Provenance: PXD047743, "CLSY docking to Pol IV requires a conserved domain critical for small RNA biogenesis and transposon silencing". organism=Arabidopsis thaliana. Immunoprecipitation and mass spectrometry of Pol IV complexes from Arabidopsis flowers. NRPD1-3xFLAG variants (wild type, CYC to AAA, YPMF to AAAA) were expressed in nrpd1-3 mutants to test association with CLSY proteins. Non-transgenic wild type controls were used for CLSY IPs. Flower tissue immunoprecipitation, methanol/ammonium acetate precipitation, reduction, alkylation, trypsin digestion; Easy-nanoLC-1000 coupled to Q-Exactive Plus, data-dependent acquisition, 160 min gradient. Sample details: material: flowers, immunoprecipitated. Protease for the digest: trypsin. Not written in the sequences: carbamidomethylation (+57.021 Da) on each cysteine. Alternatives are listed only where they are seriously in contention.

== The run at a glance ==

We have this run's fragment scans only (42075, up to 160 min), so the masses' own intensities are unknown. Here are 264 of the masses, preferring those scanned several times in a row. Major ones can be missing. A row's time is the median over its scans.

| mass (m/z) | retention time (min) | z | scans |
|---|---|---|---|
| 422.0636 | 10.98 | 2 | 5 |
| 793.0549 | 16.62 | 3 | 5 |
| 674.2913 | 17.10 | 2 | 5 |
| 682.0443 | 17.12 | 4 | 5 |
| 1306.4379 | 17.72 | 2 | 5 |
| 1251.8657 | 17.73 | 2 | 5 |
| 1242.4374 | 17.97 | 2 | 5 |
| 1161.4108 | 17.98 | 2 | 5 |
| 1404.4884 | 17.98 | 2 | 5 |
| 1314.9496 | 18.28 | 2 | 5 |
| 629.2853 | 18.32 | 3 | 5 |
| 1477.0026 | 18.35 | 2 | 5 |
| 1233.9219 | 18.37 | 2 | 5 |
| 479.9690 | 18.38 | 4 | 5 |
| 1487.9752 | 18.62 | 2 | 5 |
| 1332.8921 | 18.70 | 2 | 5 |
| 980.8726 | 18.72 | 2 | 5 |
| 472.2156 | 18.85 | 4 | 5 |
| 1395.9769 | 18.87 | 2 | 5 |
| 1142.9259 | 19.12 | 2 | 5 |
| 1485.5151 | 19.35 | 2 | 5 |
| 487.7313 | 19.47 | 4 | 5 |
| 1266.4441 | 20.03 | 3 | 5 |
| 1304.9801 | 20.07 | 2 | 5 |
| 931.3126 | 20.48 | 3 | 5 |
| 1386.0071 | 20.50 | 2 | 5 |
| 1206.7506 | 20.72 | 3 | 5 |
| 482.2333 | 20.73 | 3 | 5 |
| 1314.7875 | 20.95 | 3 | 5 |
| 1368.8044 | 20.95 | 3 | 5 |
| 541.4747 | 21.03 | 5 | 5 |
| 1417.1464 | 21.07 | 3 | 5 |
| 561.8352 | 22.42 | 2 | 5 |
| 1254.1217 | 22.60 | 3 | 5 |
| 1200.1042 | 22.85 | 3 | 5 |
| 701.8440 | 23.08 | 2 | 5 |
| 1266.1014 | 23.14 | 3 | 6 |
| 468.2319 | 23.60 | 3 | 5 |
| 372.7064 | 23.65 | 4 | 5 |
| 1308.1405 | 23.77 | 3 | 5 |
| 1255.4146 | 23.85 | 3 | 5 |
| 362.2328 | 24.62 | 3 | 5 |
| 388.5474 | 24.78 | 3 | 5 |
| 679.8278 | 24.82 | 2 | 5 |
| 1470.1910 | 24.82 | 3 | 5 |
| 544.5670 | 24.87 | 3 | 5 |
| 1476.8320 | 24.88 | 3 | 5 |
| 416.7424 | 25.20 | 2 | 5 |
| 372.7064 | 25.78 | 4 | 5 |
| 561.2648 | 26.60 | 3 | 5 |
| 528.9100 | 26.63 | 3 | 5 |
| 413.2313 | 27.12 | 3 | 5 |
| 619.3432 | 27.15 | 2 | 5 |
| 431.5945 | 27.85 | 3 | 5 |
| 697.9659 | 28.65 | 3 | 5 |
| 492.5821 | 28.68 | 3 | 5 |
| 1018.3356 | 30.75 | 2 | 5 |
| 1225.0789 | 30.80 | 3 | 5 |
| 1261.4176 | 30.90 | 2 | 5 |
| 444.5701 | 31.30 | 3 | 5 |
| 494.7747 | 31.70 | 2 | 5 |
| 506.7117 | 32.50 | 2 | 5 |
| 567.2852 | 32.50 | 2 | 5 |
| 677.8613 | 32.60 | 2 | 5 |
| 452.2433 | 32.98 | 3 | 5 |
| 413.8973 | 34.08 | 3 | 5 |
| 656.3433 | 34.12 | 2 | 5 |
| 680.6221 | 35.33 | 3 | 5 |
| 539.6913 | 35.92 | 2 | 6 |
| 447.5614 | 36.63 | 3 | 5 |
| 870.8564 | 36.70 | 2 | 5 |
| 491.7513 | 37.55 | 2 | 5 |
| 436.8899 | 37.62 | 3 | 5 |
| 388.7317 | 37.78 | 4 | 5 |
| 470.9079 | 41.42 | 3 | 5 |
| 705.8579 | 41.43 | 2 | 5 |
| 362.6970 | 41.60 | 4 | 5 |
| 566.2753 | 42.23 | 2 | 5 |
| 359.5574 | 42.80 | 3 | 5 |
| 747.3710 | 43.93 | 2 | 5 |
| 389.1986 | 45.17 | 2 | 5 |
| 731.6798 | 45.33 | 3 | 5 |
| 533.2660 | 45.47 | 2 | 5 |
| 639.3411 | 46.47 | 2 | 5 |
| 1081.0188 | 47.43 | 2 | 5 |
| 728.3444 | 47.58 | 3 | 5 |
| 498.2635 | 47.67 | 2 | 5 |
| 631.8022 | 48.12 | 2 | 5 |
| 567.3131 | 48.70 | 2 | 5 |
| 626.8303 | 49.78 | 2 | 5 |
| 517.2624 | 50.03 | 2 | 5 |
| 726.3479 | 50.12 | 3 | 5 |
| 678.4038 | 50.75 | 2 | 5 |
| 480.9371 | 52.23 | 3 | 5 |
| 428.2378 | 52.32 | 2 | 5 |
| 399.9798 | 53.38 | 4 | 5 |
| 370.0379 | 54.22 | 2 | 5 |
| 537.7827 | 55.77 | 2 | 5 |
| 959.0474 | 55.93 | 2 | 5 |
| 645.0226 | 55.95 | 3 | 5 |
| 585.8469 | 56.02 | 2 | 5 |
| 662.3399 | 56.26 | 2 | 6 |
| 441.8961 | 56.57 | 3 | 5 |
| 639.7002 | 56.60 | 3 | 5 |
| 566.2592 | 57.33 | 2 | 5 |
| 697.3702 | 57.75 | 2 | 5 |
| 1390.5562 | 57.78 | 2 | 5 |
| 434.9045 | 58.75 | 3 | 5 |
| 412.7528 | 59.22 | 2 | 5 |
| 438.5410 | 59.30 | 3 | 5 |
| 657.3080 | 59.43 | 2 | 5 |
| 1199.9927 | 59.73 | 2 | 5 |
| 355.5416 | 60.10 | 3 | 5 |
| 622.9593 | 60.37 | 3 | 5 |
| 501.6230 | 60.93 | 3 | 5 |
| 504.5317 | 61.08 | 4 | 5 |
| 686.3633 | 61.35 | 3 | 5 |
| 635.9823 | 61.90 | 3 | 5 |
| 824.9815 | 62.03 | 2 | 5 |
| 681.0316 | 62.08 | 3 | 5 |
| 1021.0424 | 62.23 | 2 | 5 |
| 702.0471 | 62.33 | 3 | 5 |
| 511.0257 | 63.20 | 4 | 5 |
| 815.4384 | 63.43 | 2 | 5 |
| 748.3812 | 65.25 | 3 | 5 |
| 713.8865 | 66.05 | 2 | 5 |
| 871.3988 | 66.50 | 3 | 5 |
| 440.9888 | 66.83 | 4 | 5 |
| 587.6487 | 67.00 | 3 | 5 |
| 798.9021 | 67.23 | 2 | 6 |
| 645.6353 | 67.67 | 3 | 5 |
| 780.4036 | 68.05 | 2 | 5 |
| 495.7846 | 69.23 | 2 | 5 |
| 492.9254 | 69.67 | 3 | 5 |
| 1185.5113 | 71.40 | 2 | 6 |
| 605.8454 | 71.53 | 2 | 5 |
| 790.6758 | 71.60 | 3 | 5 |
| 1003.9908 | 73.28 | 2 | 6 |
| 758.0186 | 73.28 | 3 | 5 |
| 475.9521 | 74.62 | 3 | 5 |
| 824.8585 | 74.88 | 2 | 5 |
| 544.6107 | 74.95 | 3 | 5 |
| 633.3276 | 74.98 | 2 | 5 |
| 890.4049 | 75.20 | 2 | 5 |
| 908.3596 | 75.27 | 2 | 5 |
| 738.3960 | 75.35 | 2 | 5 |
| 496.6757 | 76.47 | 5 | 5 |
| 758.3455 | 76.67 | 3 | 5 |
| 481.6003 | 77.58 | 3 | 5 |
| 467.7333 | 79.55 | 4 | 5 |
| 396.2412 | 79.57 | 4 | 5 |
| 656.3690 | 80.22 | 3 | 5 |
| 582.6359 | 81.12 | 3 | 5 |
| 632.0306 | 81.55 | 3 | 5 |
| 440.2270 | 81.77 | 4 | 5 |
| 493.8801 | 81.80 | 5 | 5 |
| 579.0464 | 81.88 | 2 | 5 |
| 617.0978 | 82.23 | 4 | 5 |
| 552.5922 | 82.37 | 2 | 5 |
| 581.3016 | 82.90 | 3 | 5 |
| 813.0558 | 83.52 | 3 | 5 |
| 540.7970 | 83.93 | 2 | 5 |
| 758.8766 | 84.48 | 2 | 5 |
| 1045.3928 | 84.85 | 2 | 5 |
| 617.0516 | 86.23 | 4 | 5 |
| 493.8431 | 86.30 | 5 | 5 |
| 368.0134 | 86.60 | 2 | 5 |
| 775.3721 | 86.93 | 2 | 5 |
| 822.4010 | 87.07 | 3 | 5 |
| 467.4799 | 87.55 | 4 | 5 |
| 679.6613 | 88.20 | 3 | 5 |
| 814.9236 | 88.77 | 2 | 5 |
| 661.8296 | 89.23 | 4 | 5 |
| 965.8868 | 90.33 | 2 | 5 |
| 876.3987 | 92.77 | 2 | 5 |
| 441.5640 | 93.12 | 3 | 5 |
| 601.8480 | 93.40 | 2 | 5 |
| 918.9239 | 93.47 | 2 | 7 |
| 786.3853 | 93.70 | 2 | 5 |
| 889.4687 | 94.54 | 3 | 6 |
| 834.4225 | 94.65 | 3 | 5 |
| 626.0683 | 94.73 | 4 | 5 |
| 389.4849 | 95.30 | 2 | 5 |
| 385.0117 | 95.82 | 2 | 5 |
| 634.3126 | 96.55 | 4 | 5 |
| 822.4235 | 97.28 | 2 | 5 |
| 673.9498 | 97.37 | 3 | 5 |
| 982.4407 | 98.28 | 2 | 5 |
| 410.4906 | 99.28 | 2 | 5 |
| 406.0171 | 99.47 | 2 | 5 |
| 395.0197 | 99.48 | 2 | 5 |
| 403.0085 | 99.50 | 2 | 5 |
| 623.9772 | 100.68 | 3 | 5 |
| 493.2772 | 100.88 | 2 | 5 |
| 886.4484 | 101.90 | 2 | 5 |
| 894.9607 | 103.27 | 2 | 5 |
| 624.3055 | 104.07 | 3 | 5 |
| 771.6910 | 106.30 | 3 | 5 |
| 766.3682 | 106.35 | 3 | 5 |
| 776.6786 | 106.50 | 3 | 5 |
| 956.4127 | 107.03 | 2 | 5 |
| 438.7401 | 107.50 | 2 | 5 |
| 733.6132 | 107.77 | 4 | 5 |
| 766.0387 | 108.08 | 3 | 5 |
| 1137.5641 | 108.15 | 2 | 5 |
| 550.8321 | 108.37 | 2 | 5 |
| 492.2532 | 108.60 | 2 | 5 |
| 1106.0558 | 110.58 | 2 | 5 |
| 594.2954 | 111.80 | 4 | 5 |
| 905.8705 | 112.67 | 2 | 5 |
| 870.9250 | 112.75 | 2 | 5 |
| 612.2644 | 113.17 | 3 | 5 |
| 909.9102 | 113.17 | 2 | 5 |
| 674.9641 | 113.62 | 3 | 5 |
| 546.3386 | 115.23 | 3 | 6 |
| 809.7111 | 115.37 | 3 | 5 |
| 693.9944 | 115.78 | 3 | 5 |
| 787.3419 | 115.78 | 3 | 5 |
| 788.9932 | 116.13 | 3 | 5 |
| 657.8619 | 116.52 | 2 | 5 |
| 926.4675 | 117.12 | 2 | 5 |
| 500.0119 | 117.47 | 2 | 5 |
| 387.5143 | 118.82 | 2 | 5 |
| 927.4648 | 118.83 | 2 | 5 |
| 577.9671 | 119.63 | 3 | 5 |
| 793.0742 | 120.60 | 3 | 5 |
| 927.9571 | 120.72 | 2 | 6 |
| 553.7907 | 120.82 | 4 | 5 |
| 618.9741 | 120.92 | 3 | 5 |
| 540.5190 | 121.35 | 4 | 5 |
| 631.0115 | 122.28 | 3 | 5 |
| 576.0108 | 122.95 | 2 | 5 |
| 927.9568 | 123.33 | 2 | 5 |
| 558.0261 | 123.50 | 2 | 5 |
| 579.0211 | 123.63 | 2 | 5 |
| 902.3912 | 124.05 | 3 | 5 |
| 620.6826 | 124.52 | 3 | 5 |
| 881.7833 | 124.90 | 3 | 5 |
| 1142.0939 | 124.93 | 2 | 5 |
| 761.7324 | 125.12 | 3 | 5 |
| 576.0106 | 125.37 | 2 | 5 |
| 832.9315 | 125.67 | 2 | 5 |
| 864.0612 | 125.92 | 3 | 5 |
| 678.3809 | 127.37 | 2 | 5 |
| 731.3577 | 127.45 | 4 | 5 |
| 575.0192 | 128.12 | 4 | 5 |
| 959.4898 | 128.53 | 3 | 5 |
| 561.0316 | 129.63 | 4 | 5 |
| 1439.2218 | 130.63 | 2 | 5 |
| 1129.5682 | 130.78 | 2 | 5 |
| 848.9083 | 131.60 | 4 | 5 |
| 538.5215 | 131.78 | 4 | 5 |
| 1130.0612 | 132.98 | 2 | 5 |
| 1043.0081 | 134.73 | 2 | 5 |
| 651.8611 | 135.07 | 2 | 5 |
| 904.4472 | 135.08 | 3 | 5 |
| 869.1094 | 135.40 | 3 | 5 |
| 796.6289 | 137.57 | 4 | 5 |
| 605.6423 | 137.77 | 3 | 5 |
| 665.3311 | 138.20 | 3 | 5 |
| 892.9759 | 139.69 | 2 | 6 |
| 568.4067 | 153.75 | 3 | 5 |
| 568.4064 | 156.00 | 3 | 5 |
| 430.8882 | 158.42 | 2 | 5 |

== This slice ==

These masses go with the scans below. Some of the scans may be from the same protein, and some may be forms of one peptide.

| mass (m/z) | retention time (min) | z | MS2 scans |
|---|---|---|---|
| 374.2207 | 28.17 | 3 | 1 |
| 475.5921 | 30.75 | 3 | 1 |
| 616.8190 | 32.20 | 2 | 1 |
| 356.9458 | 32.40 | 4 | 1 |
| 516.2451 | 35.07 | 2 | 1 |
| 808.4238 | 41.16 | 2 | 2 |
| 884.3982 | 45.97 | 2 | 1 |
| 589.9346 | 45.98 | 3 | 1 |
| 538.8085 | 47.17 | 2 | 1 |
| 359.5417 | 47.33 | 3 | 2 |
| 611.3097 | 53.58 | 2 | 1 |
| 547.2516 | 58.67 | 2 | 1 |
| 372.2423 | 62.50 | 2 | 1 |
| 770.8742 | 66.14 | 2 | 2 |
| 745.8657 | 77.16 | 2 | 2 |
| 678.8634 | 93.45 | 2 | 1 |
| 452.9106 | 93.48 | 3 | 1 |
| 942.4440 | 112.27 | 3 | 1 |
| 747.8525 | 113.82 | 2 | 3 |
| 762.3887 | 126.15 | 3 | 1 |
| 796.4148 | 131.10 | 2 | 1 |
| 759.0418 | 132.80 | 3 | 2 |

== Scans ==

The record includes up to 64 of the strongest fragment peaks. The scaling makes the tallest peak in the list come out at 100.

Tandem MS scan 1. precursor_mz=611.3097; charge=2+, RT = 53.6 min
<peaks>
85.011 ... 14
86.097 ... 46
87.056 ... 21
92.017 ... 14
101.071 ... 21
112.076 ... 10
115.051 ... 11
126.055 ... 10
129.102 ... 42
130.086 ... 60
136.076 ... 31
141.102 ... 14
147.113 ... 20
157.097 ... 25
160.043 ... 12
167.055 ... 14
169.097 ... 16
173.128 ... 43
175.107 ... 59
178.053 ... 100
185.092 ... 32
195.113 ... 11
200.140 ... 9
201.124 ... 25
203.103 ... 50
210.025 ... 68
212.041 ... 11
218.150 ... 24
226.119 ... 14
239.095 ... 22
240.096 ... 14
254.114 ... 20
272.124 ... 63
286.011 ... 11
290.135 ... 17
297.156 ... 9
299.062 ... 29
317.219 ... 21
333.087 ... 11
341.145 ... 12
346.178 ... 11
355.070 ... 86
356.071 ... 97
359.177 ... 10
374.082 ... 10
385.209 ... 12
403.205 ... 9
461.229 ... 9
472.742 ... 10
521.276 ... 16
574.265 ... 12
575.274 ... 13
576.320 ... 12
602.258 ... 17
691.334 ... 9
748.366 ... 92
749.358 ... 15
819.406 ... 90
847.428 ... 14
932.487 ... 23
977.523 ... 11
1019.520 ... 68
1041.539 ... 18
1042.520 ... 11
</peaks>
Assignment: TTSLAGDCVVAK
Certainty: 0.99
Annotated peaks: 748.366: y7; 819.406: y8; 1019.520: y10; 272.124: b3-H2O; 130.086: y1-NH3; 175.107: a2; 203.103: b2; 86.097: immonium L/I; 129.102: y1-H2O; 185.092: b2-H2O; 201.124: y2-NH3; 218.150: y2; 932.487: y9; 317.219: y3; 147.113: y1; 290.135: b3; 576.320: y5; 385.209: b4-H2O; 333.087: GDC internal; 346.178: y6(2+); 359.177: CVV internal; 200.140: y2-H2O

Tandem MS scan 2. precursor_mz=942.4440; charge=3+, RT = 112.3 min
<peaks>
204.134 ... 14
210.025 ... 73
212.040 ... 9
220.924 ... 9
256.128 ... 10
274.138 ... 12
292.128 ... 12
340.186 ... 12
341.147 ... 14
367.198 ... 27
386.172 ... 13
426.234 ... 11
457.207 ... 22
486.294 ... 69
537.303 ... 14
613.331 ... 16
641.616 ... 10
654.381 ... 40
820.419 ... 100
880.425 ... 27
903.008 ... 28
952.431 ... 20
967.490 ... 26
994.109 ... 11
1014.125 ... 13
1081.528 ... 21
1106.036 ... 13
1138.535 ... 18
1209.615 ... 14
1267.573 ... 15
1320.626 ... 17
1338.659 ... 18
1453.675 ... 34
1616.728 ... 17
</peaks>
Assignment: SVSVEPRPEEVEDYQNFPGEGIYGK
Certainty: 0.90
Annotated peaks: 820.419: y8; 1453.675: b13; 367.198: y3; 967.490: y9; 1081.528: y10; 1338.659: b12; 1616.728: b14; 1320.626: b12-H2O; 1209.615: b11; 204.134: y2; 537.303: y5; 341.147: PGEG internal; 274.138: b3; 292.128: YQ internal; 256.128: b3-H2O

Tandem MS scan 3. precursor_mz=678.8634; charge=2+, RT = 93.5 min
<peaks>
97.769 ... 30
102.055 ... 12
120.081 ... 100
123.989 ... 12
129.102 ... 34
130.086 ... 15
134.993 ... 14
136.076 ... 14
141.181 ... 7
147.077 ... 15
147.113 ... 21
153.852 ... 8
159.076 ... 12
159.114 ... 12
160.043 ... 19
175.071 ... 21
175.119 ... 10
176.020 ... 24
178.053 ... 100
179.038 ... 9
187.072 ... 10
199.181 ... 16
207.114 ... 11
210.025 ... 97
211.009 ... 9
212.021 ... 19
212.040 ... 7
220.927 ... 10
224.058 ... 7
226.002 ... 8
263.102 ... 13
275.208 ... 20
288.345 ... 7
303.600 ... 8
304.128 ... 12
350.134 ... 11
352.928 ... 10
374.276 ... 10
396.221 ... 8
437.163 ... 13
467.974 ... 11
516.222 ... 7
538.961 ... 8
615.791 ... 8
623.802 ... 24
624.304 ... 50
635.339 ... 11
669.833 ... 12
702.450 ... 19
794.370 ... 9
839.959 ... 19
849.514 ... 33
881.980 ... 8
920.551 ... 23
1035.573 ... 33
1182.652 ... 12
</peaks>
Assignment: SSFDAFSQIVKK
Certainty: 0.99
Annotated peaks: 120.081: immonium F; 129.102: y1-H2O; 1035.573: y9; 849.514: y7; 920.551: y8; 147.113: y1; 175.071: b2; 275.208: y2; 702.450: y6; 147.077: a2; 130.086: y1-NH3; 437.163: b4; 304.128: b3-H2O; 1182.652: y10; 350.134: SFD internal; 635.339: y11(2+); 374.276: y3

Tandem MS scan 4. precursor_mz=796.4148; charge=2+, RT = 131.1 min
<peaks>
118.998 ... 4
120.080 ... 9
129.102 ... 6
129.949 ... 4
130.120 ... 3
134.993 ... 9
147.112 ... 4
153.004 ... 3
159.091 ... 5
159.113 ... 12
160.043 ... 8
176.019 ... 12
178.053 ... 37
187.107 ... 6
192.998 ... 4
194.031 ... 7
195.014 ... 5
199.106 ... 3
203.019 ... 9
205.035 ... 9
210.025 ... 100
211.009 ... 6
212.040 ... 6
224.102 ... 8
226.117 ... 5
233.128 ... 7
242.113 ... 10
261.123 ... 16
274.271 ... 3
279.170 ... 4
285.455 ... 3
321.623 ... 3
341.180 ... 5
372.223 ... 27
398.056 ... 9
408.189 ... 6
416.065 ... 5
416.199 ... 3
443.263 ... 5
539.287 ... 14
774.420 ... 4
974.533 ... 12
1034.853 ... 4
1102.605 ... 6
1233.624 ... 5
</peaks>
Assignment: ATSVMQSLMSLAPQK
Certainty: 0.99
Annotated peaks: 372.223: y3; 974.533: y9; 242.113: b3-H2O; 1102.605: y10; 129.102: y1-H2O; 1233.624: y11; 443.263: y4; 341.180: b4-H2O; 774.420: y7; 147.112: y1

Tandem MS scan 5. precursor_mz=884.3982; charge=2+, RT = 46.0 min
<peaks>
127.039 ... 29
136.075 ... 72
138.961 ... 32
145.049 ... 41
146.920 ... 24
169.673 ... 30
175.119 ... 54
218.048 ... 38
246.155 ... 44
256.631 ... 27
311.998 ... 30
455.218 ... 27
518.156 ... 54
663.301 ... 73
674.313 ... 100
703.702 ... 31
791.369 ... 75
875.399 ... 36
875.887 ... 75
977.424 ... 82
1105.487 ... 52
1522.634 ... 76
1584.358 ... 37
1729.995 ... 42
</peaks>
Assignment: FSADRVDAQDNSSEAR
Certainty: 0.90
Annotated peaks: 674.313: y12(2+); 977.424: y9; 1522.634: b14; 791.369: b7; 875.887: precursor-NH3(2+); 663.301: y6; 175.119: y1; 1105.487: b10; 246.155: y2

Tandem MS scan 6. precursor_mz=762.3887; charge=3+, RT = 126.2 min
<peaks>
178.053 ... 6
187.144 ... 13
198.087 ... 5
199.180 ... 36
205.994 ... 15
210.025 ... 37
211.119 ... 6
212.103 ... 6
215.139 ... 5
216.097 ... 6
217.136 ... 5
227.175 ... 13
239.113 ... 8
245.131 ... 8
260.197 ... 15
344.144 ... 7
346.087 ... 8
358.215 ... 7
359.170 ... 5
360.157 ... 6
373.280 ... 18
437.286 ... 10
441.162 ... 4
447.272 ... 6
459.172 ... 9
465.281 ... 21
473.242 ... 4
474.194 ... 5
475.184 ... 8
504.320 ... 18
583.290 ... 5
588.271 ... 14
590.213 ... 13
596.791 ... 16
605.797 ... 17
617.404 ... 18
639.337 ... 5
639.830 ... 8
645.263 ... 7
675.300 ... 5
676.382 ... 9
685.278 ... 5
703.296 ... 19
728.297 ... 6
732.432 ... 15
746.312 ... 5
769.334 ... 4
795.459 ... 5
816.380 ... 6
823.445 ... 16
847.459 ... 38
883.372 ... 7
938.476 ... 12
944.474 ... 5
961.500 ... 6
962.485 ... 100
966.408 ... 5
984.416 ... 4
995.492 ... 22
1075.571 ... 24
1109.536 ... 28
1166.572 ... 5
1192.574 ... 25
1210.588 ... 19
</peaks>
Assignment: not identified
Seems to contain ions of: IITHPNFNGNTLDNDIMLIK (3+), giving 227.175: b2; 260.197: y2; 373.280: y3; 465.281: b4; 504.320: y4; 617.404: y5; 676.382: b6; 732.432: y6; 823.445: b7; 961.500: y8

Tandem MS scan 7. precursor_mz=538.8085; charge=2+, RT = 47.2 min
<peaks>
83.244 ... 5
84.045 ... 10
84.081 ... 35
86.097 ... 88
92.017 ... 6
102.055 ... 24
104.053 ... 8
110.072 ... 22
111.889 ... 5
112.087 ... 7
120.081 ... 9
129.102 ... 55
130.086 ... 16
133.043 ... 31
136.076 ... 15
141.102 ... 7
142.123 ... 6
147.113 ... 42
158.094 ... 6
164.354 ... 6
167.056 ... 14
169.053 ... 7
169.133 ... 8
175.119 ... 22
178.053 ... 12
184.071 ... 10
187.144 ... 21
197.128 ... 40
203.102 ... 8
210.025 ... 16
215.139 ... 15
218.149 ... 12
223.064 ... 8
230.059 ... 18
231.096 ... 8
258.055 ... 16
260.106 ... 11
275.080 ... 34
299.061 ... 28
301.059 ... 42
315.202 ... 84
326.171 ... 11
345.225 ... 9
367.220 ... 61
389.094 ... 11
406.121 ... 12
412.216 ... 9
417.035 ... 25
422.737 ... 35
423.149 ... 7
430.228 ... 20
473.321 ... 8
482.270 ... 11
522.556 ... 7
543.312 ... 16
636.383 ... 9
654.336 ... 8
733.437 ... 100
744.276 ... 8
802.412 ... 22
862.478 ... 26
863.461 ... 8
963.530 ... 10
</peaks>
Assignment: LTEPYKGIR
Certainty: 0.99
Annotated peaks: 733.437: y6; 86.097: immonium L/I; 367.220: y6(2+); 197.128: b2-H2O; 84.081: immonium K-NH3; 422.737: y7-H2O(2+); 862.478: y7; 102.055: immonium E; 175.119: y1; 187.144: a2; 215.139: b2; 136.076: immonium Y; 482.270: y8(2+); 326.171: b3-H2O; 84.045: immonium E-H2O; 963.530: y8; 345.225: y3; 636.383: y5; 473.321: y4; 112.087: immonium R-NH3; 158.094: y1-NH3
Probable second peptide in the scan: CNMQIDPAK (2+), giving 147.113: y1; 218.149: y2; 275.080: b2; 315.202: y3; 406.121: b3; 430.228: y4; 543.312: y5; 802.412: y7

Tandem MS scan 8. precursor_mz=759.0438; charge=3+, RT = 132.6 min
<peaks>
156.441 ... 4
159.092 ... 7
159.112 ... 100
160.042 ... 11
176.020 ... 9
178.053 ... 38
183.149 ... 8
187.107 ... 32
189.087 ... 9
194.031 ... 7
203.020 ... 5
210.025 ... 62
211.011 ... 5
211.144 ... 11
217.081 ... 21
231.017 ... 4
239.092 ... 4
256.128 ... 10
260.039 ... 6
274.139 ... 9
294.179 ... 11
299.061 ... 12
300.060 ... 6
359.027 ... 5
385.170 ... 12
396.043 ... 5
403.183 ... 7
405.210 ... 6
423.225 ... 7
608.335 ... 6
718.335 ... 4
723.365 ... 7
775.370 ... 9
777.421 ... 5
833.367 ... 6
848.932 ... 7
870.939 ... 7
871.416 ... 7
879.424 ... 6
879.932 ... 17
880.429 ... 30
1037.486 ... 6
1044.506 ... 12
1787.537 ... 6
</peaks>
Assignment: unknown

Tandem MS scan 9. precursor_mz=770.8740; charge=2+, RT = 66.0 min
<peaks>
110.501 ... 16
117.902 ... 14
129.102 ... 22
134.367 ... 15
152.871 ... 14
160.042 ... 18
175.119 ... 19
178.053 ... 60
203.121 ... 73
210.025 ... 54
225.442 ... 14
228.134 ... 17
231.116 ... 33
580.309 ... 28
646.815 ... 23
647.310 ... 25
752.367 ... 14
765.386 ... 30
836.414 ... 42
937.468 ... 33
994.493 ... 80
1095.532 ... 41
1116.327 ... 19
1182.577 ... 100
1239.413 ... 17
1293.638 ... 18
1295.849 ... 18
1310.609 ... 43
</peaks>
Assignment: MVQSTGTANAEYLR
Certainty: 0.99
Annotated peaks: 1182.577: y11; 994.493: y9; 203.121: a2; 1310.609: y12; 836.414: y7; 1095.532: y10; 937.468: y8; 231.116: b2; 765.386: y6; 580.309: y4; 647.310: y12-NH3(2+); 646.815: y12-H2O(2+); 175.119: y1; 228.134: VQ internal

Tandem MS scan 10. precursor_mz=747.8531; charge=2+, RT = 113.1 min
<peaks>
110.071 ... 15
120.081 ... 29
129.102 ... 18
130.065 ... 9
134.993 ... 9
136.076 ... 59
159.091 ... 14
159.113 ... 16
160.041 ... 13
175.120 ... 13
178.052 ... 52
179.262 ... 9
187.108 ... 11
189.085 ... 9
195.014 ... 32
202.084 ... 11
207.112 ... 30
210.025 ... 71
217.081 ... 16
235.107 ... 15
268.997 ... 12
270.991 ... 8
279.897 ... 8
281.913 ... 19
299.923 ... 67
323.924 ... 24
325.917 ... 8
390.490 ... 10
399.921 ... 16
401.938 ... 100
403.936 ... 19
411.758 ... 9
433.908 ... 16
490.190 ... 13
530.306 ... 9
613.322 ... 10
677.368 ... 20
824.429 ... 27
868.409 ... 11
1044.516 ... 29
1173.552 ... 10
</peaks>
Assignment: YASEGYFFQNIR
Certainty: 0.99
Annotated peaks: 136.076: immonium Y; 207.112: a2; 120.081: immonium F; 1044.516: y8; 824.429: y6; 677.368: y5; 235.107: b2; 175.120: y1; 490.190: b5-H2O; 1173.552: y9; 530.306: y4

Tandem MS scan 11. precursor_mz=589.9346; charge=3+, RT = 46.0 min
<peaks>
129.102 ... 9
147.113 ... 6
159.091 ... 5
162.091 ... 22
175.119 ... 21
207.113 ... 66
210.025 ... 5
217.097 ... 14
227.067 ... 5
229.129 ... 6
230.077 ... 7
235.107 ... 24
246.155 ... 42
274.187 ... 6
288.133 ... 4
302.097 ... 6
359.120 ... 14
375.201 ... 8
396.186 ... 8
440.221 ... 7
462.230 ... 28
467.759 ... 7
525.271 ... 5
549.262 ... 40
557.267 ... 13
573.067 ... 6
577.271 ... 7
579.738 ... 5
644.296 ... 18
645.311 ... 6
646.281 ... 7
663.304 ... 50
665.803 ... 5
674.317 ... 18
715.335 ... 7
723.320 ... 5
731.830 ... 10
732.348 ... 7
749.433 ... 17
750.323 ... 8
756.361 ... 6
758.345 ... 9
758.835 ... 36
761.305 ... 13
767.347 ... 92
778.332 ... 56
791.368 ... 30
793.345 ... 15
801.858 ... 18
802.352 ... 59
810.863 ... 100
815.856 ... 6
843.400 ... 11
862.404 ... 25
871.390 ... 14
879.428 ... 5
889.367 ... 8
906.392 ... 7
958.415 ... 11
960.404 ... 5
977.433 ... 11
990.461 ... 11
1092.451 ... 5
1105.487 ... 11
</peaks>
Same neutral mass as scan 5, at another charge and at about the same time. Shared peaks include scan 5's b7, b10, y1, y2, y6, y9 and y12(2+).
Assignment: FSADRVDAQDNSSEAR
Certainty: 0.99
Annotated peaks: 810.863: y15(2+); 767.347: y14(2+); 207.113: a2; 802.352: y15-NH3(2+); 778.332: y7; 663.304: y6; 246.155: y2; 549.262: y5; 758.835: y14-NH3(2+); 791.368: b7; 462.230: y4; 862.404: b8; 235.107: b2; 175.119: y1; 801.858: y15-H2O(2+); 674.317: y12(2+); 217.097: b2-H2O; 761.305: y7-NH3; 1105.487: b10; 977.433: y9; 990.461: b9; 731.830: y13(2+); 758.345: y14-H2O(2+); 375.201: y3; 889.367: y8-NH3; 396.186: b7(2+); 646.281: y6-NH3; 906.392: y8; 577.271: b5; 230.077: DN internal; 229.129: y2-NH3; 665.803: y12-NH3(2+); 960.404: y9-NH3; 1092.451: y10; 723.320: y13-NH3(2+); 288.133: b3-H2O

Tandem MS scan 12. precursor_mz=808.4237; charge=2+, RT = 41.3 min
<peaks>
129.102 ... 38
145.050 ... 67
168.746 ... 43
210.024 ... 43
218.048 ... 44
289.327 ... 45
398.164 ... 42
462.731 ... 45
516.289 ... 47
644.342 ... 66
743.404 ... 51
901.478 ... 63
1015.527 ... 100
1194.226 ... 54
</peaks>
Assignment: LTEEKNSAVQLNNR
Certainty: 0.90
Annotated peaks: 1015.527: y9; 644.342: y5; 901.478: y8; 743.404: y6; 516.289: y4

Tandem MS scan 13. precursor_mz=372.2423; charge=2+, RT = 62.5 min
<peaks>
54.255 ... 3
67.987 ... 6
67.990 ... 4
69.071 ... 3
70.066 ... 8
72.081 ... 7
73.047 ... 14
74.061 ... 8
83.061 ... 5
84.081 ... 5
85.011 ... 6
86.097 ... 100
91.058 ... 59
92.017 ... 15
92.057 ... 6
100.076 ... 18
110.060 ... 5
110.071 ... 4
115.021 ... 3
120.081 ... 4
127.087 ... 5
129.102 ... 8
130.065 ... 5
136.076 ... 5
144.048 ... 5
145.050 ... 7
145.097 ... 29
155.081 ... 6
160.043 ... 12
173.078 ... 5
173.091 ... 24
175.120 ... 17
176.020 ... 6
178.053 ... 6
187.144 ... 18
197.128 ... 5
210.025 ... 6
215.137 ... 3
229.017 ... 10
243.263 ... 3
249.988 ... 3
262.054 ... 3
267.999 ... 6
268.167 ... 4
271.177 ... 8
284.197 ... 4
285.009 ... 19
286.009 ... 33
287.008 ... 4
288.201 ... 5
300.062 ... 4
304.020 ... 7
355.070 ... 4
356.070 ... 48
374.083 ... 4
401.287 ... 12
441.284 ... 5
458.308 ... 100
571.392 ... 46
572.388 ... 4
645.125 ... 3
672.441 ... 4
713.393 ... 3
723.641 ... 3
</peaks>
Assignment: ATVALLR
Certainty: 0.65
Annotated peaks: 86.097: immonium L/I; 571.392: y5; 145.097: a2; 173.091: b2; 175.120: y1; 401.287: y3; 271.177: y2-NH3; 74.061: immonium T; 72.081: immonium V; 155.081: b2-H2O; 288.201: y2; 672.441: y6; 284.197: VAL internal

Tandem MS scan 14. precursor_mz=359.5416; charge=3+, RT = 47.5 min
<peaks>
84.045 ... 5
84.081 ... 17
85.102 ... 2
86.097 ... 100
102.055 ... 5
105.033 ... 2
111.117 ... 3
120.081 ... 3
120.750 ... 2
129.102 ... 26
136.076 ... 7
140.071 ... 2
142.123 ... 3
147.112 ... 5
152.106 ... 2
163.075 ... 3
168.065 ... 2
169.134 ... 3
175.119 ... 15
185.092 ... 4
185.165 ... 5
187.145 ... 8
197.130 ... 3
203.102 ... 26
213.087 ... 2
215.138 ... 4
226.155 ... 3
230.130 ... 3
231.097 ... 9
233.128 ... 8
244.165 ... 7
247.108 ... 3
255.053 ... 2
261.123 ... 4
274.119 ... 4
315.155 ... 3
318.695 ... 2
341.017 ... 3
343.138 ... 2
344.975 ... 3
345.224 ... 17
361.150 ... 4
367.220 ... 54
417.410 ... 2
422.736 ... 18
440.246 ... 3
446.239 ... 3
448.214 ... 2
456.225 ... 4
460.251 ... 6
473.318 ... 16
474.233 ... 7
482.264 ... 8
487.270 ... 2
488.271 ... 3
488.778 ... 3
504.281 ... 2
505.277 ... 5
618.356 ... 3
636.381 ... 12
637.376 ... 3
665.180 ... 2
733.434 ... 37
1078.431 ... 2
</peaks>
Same neutral mass as scan 7, in a different charge state and at about the same time. The peaks in common include scan 7's b2, y1, y3, y4, y5, y6, y6(2+) and y8(2+).
Assignment: LTEPYKGIR
Certainty: 0.99
Annotated peaks: 86.097: immonium L/I; 367.220: y6(2+); 733.434: y6; 203.102: TE-CO internal; 422.736: y7-H2O(2+); 345.224: y3; 84.081: immonium K-NH3; 473.318: y4; 175.119: y1; 636.381: y5; 231.097: TE internal; 233.128: PY-CO internal; 187.145: a2; 482.264: y8(2+); 136.076: immonium Y; 84.045: immonium E-H2O; 102.055: immonium E; 261.123: PY internal; 215.138: b2; 446.239: PYKG internal; 197.130: b2-H2O; 318.695: y5(2+); 213.087: TE-H2O internal

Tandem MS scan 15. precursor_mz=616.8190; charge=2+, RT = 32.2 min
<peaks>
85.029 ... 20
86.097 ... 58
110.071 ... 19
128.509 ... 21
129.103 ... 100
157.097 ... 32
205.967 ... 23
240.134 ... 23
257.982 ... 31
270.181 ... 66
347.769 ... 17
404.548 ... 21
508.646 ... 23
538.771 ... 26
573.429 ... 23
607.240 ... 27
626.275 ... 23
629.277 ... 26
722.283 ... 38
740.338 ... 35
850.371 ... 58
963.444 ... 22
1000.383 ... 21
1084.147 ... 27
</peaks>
Assignment: GVLIKDEGNCK
Certainty: 0.99
Annotated peaks: 129.103: a2; 270.181: b3; 86.097: immonium L/I; 850.371: y7; 722.283: y6; 157.097: b2; 607.240: y5; 538.771: y9(2+); 963.444: y8

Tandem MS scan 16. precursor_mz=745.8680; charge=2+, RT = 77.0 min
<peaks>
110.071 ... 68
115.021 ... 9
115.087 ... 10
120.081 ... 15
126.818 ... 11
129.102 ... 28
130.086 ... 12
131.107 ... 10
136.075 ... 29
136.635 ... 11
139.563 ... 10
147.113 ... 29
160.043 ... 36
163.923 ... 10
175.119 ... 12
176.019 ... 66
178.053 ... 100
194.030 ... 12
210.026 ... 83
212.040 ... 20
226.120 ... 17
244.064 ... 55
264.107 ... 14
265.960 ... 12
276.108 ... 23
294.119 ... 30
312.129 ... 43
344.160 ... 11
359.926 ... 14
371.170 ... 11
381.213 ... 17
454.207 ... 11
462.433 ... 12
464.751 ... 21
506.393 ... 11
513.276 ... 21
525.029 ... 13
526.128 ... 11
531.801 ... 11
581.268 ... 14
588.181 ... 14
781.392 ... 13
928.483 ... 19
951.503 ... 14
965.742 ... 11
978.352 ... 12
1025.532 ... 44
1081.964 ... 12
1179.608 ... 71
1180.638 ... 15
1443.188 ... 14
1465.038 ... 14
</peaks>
Assignment: SSHPMAATIVDYAK
Certainty: 0.90
Annotated peaks: 1179.608: y11; 110.071: immonium H; 312.129: b3; 294.119: b3-H2O; 136.075: immonium Y; 147.113: y1; 129.102: y1-H2O; 381.213: y3; 951.503: y9; 130.086: y1-NH3

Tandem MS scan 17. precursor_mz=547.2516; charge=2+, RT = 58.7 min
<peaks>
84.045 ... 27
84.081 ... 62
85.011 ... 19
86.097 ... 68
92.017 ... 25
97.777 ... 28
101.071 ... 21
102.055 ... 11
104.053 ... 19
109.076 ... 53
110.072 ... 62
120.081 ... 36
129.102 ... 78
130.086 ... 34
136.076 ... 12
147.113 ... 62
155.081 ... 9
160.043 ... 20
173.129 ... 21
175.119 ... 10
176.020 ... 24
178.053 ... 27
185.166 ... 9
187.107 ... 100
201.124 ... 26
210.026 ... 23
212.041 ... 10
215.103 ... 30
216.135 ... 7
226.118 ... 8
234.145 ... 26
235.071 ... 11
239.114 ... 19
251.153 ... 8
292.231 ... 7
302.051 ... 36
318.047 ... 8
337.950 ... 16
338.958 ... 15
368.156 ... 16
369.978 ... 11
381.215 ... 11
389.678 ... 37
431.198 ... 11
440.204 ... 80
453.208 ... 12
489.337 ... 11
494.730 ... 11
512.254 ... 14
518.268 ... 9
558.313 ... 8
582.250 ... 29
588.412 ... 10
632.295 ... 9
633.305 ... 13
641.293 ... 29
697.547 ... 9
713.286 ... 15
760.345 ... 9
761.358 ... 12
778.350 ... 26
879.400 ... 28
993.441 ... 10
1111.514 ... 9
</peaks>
Assignment: DVTHEMFSK
Certainty: 0.99
Annotated peaks: 187.107: a2; 440.204: y7(2+); 129.102: y1-H2O; 147.113: y1; 84.081: immonium K-NH3; 110.072: immonium H; 389.678: y6(2+); 120.081: immonium F; 130.086: y1-NH3; 215.103: b2; 582.250: b5; 641.293: y5; 879.400: y7; 84.045: immonium E-H2O; 201.124: VT internal; 778.350: y6; 234.145: y2; 173.129: VT-CO internal; 239.114: TH internal; 104.053: immonium M; 368.156: THE internal; 713.286: b6; 512.254: y4; 453.208: b4; 102.055: immonium E; 431.198: y7-H2O(2+); 381.215: y3; 760.345: y6-H2O; 216.135: y2-H2O

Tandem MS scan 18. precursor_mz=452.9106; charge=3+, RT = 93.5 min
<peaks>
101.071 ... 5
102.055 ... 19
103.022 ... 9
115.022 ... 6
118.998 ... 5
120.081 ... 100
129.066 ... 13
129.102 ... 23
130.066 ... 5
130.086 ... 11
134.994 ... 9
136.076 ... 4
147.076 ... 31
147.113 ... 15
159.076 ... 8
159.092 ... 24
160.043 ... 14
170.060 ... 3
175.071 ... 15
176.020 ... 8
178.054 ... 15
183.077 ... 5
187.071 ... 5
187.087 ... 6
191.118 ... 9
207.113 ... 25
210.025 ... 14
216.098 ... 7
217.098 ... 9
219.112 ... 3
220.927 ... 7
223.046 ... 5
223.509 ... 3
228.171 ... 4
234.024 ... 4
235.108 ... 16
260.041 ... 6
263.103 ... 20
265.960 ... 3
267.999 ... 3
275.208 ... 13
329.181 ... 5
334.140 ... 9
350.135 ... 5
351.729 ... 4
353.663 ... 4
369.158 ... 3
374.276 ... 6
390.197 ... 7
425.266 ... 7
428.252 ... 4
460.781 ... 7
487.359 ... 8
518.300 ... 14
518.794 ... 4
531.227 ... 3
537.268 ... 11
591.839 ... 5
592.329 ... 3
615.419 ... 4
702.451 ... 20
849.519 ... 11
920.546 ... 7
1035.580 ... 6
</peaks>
Same neutral mass as scan 3, at another charge and at about the same time. Recurring here: scan 3's b2, y1, y2, y3, y6, y7 and y9.
Assignment: SSFDAFSQIVKK
Certainty: 0.99
Annotated peaks: 120.081: immonium F; 147.076: a2; 207.113: SF-CO internal; 129.102: y1-H2O; 263.103: FD internal; 702.451: y6; 235.108: SF internal; 175.071: b2; 147.113: y1; 518.300: y9(2+); 275.208: y2; 849.519: y7; 130.086: y1-NH3; 191.118: AF-CO internal; 334.140: FDA internal; 217.098: SF-H2O internal; 159.076: DA-CO internal; 487.359: y4; 425.266: y7(2+); 216.098: SQ internal; 460.781: y8(2+); 374.276: y3; 1035.580: y9; 187.071: DA internal; 329.181: SQI internal; 101.071: immonium Q; 350.135: SFD internal; 615.419: y5; 351.729: y6(2+); 228.171: VK internal; 428.252: SQIV internal; 219.112: AF internal

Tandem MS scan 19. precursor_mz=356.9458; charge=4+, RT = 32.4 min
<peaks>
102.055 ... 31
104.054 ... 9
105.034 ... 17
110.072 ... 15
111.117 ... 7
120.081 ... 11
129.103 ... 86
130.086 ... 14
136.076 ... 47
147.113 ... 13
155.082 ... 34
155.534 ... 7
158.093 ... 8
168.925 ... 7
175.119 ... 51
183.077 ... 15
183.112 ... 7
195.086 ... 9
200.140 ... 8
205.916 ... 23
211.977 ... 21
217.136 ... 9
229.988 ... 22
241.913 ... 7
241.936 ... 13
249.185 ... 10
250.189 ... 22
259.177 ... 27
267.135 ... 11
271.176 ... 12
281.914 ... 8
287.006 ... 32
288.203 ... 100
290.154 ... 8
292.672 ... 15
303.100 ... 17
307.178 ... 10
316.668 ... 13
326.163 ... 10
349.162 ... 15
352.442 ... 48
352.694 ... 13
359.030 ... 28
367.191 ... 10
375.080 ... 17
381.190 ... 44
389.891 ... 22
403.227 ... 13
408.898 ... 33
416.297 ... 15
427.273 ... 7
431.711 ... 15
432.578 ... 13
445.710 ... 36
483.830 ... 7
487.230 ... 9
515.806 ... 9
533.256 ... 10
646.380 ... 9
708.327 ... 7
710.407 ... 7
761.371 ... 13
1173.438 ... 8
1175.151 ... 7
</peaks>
Assignment: EAGHRVEETKLR
Certainty: 0.99
Annotated peaks: 288.203: y2; 175.119: y1; 352.442: precursor-H2O(4+); 381.190: b7-H2O(2+); 445.710: b8-H2O(2+); 408.898: y10(3+); 102.055: a1; 259.177: y4(2+); 389.891: y9(3+); 110.072: immonium H; 183.077: b2-H2O; 416.297: y3; 292.672: y9(4+); 432.578: y11(3+); 316.668: b6-H2O(2+); 761.371: b7-H2O; 352.694: precursor-H2O(4+) M+1; 271.176: y2-NH3; 267.135: b5-H2O(2+); 533.256: b5-H2O; 515.806: y8(2+); 195.086: GH internal; 158.093: y1-NH3; 200.140: y3-NH3(2+)

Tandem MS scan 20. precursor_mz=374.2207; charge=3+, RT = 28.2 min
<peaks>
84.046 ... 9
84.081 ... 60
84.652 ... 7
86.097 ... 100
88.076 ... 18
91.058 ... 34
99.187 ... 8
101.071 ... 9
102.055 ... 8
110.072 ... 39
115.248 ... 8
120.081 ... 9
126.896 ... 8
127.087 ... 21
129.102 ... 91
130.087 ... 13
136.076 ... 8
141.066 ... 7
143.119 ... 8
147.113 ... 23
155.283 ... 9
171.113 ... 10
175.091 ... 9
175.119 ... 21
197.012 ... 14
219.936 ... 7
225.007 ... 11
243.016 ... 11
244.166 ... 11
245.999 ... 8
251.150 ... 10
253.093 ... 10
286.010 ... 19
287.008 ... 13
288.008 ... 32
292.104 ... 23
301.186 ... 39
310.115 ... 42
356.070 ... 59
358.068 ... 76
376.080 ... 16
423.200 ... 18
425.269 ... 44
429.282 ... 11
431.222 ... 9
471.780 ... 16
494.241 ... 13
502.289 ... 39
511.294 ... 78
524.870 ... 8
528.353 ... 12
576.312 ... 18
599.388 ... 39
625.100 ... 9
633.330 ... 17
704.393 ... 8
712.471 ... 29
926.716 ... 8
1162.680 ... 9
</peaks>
Assignment: VGDHLAVKGPK
Certainty: 0.99
Annotated peaks: 86.097: immonium L/I; 129.102: a2; 511.294: y10(2+); 84.081: immonium K-NH3; 425.269: y8(2+); 310.115: GDH internal; 110.072: immonium H; 502.289: y10-H2O(2+); 599.388: y6; 301.186: y3; 712.471: y7; 147.113: y1; 423.200: GDHL internal; 130.087: y1-NH3; 528.353: y5; 244.166: y2; 429.282: y4; 171.113: AV internal; 253.093: DH internal; 251.150: HL internal; 143.119: AV-CO internal

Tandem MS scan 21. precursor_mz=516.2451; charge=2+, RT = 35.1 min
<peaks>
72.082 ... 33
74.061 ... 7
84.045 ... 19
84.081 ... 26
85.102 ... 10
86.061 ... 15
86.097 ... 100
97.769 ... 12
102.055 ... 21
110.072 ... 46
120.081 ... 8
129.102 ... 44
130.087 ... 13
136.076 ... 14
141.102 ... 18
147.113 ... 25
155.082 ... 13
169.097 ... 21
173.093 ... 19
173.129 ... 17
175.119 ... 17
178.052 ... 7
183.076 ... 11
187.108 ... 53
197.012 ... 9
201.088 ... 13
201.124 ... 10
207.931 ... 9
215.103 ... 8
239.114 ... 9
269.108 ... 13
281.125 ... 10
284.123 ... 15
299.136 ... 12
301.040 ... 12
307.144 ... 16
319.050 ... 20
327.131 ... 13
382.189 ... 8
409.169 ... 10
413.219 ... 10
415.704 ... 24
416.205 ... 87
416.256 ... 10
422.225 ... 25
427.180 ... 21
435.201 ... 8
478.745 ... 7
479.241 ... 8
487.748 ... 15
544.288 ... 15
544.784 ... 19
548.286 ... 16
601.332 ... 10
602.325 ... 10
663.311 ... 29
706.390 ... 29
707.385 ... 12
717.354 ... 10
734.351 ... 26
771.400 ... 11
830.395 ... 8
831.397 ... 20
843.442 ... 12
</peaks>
Assignment: EAPADLQCK
Certainty: 0.99
Annotated peaks: 86.097: immonium L/I; 416.205: y7(2+); 129.102: y1-H2O; 663.311: y5; 734.351: y6; 84.081: immonium K-NH3; 147.113: y1; 102.055: a1; 831.397: y7; 84.045: immonium E-H2O; 173.093: a2; 307.144: y2; 548.286: y4; 284.123: PAD internal; 201.088: b2; 130.087: y1-NH3; 183.076: b2-H2O; 435.201: y3

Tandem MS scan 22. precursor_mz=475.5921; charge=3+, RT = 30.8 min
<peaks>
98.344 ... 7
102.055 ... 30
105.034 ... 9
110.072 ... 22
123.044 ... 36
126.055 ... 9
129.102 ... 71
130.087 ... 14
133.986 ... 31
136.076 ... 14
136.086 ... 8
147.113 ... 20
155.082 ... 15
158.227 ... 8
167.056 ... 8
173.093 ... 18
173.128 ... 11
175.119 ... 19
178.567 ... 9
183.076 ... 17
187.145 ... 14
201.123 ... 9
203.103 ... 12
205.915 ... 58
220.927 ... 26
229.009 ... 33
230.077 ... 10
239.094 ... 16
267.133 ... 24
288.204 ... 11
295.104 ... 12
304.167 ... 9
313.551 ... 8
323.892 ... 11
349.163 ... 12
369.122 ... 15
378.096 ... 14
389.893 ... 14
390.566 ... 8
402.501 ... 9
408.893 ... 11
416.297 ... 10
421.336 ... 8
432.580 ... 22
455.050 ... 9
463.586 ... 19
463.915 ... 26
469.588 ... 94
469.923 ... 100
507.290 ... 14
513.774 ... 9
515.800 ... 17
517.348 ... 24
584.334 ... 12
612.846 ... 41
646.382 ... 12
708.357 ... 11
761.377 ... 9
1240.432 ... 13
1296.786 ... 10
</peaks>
Same neutral mass as scan 19, in a different charge state, but 2 min earlier. The peaks in common include scan 19's y1, y2, y3, y8(2+), y9(3+) and y11(3+).
Assignment: EAGHRVEETKLR
Certainty: 0.99
Annotated peaks: 469.923: precursor-NH3(3+); 469.588: precursor-H2O(3+); 612.846: y10(2+); 102.055: a1; 267.133: b5-H2O(2+); 517.348: y4; 110.072: immonium H; 432.580: y11(3+); 175.119: y1; 173.093: a2; 183.076: b2-H2O; 515.800: y8(2+); 389.893: y9(3+); 507.290: y8-NH3(2+); 584.334: y9(2+); 646.382: y5; 288.204: y2; 416.297: y3; 761.377: b7-H2O

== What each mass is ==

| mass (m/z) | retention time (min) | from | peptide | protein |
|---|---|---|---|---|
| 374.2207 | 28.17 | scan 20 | VGDHLAVKGPK | CBR1 |
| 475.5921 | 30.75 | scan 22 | EAGHRVEETKLR | PVA12 (or a close relative) |
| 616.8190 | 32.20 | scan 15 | GVLIKDEGNCK | HMA4 |
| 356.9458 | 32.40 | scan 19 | EAGHRVEETKLR | PVA12 (or a close relative) |
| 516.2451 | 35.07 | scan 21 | EAPADLQCK | PVA12 |
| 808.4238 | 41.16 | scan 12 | LTEEKNSAVQLNNR | PVA12 |
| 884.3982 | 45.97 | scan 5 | FSADRVDAQDNSSEAR | PVA12 |
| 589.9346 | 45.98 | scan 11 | FSADRVDAQDNSSEAR | PVA12 |
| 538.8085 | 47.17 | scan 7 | LTEPYKGIR | AAC2 |
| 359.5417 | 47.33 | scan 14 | LTEPYKGIR | AAC2 |
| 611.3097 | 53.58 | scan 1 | TTSLAGDCVVAK | HMA4 |
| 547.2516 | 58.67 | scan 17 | DVTHEMFSK | PVA12 |
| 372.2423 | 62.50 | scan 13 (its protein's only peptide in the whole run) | ATVALLR (uncertain) | INDH, if the peptide is right (rests on one peptide) |
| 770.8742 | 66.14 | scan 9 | MVQSTGTANAEYLR | ABCC1 |
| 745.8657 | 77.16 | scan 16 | SSHPMAATIVDYAK | HMA4 |
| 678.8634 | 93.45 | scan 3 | SSFDAFSQIVKK | AAC2 |
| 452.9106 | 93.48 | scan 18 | SSFDAFSQIVKK | AAC2 |
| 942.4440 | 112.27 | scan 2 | SVSVEPRPEEVEDYQNFPGEGIYGK | HMA4 |
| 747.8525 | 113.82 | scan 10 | YASEGYFFQNIR | hypothetical protein (A0A7G2F3S8) |
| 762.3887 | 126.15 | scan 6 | no label | - |
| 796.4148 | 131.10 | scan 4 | ATSVMQSLMSLAPQK | HMA4 |
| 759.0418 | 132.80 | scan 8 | no label | - |

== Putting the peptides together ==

- Scans 1, 2, 4, 15 and 16: 5 peptides of Putative cadmium/zinc-transporting ATPase HMA4 (HMA4, O64474). These scans cover residues 191-205, 282-293, 439-477 and 932-942 of its 1172 residues.
- Scans 3, 7, 14 and 18: 2 peptides of ADP,ATP carrier protein 2, mitochondrial (AAC2, P40941). These scans cover residues 124-132 and 330-341 of its 385 residues.
- Scans 5, 11, 12, 17, 19, 21 and 22: 5 peptides of Vesicle-associated protein 1-2 (PVA12, Q9SHC8). These scans cover residues 75-83, 101-121, 163-178 and 184-197 of its 239 residues. 1 of the peptides could also come from a close relative.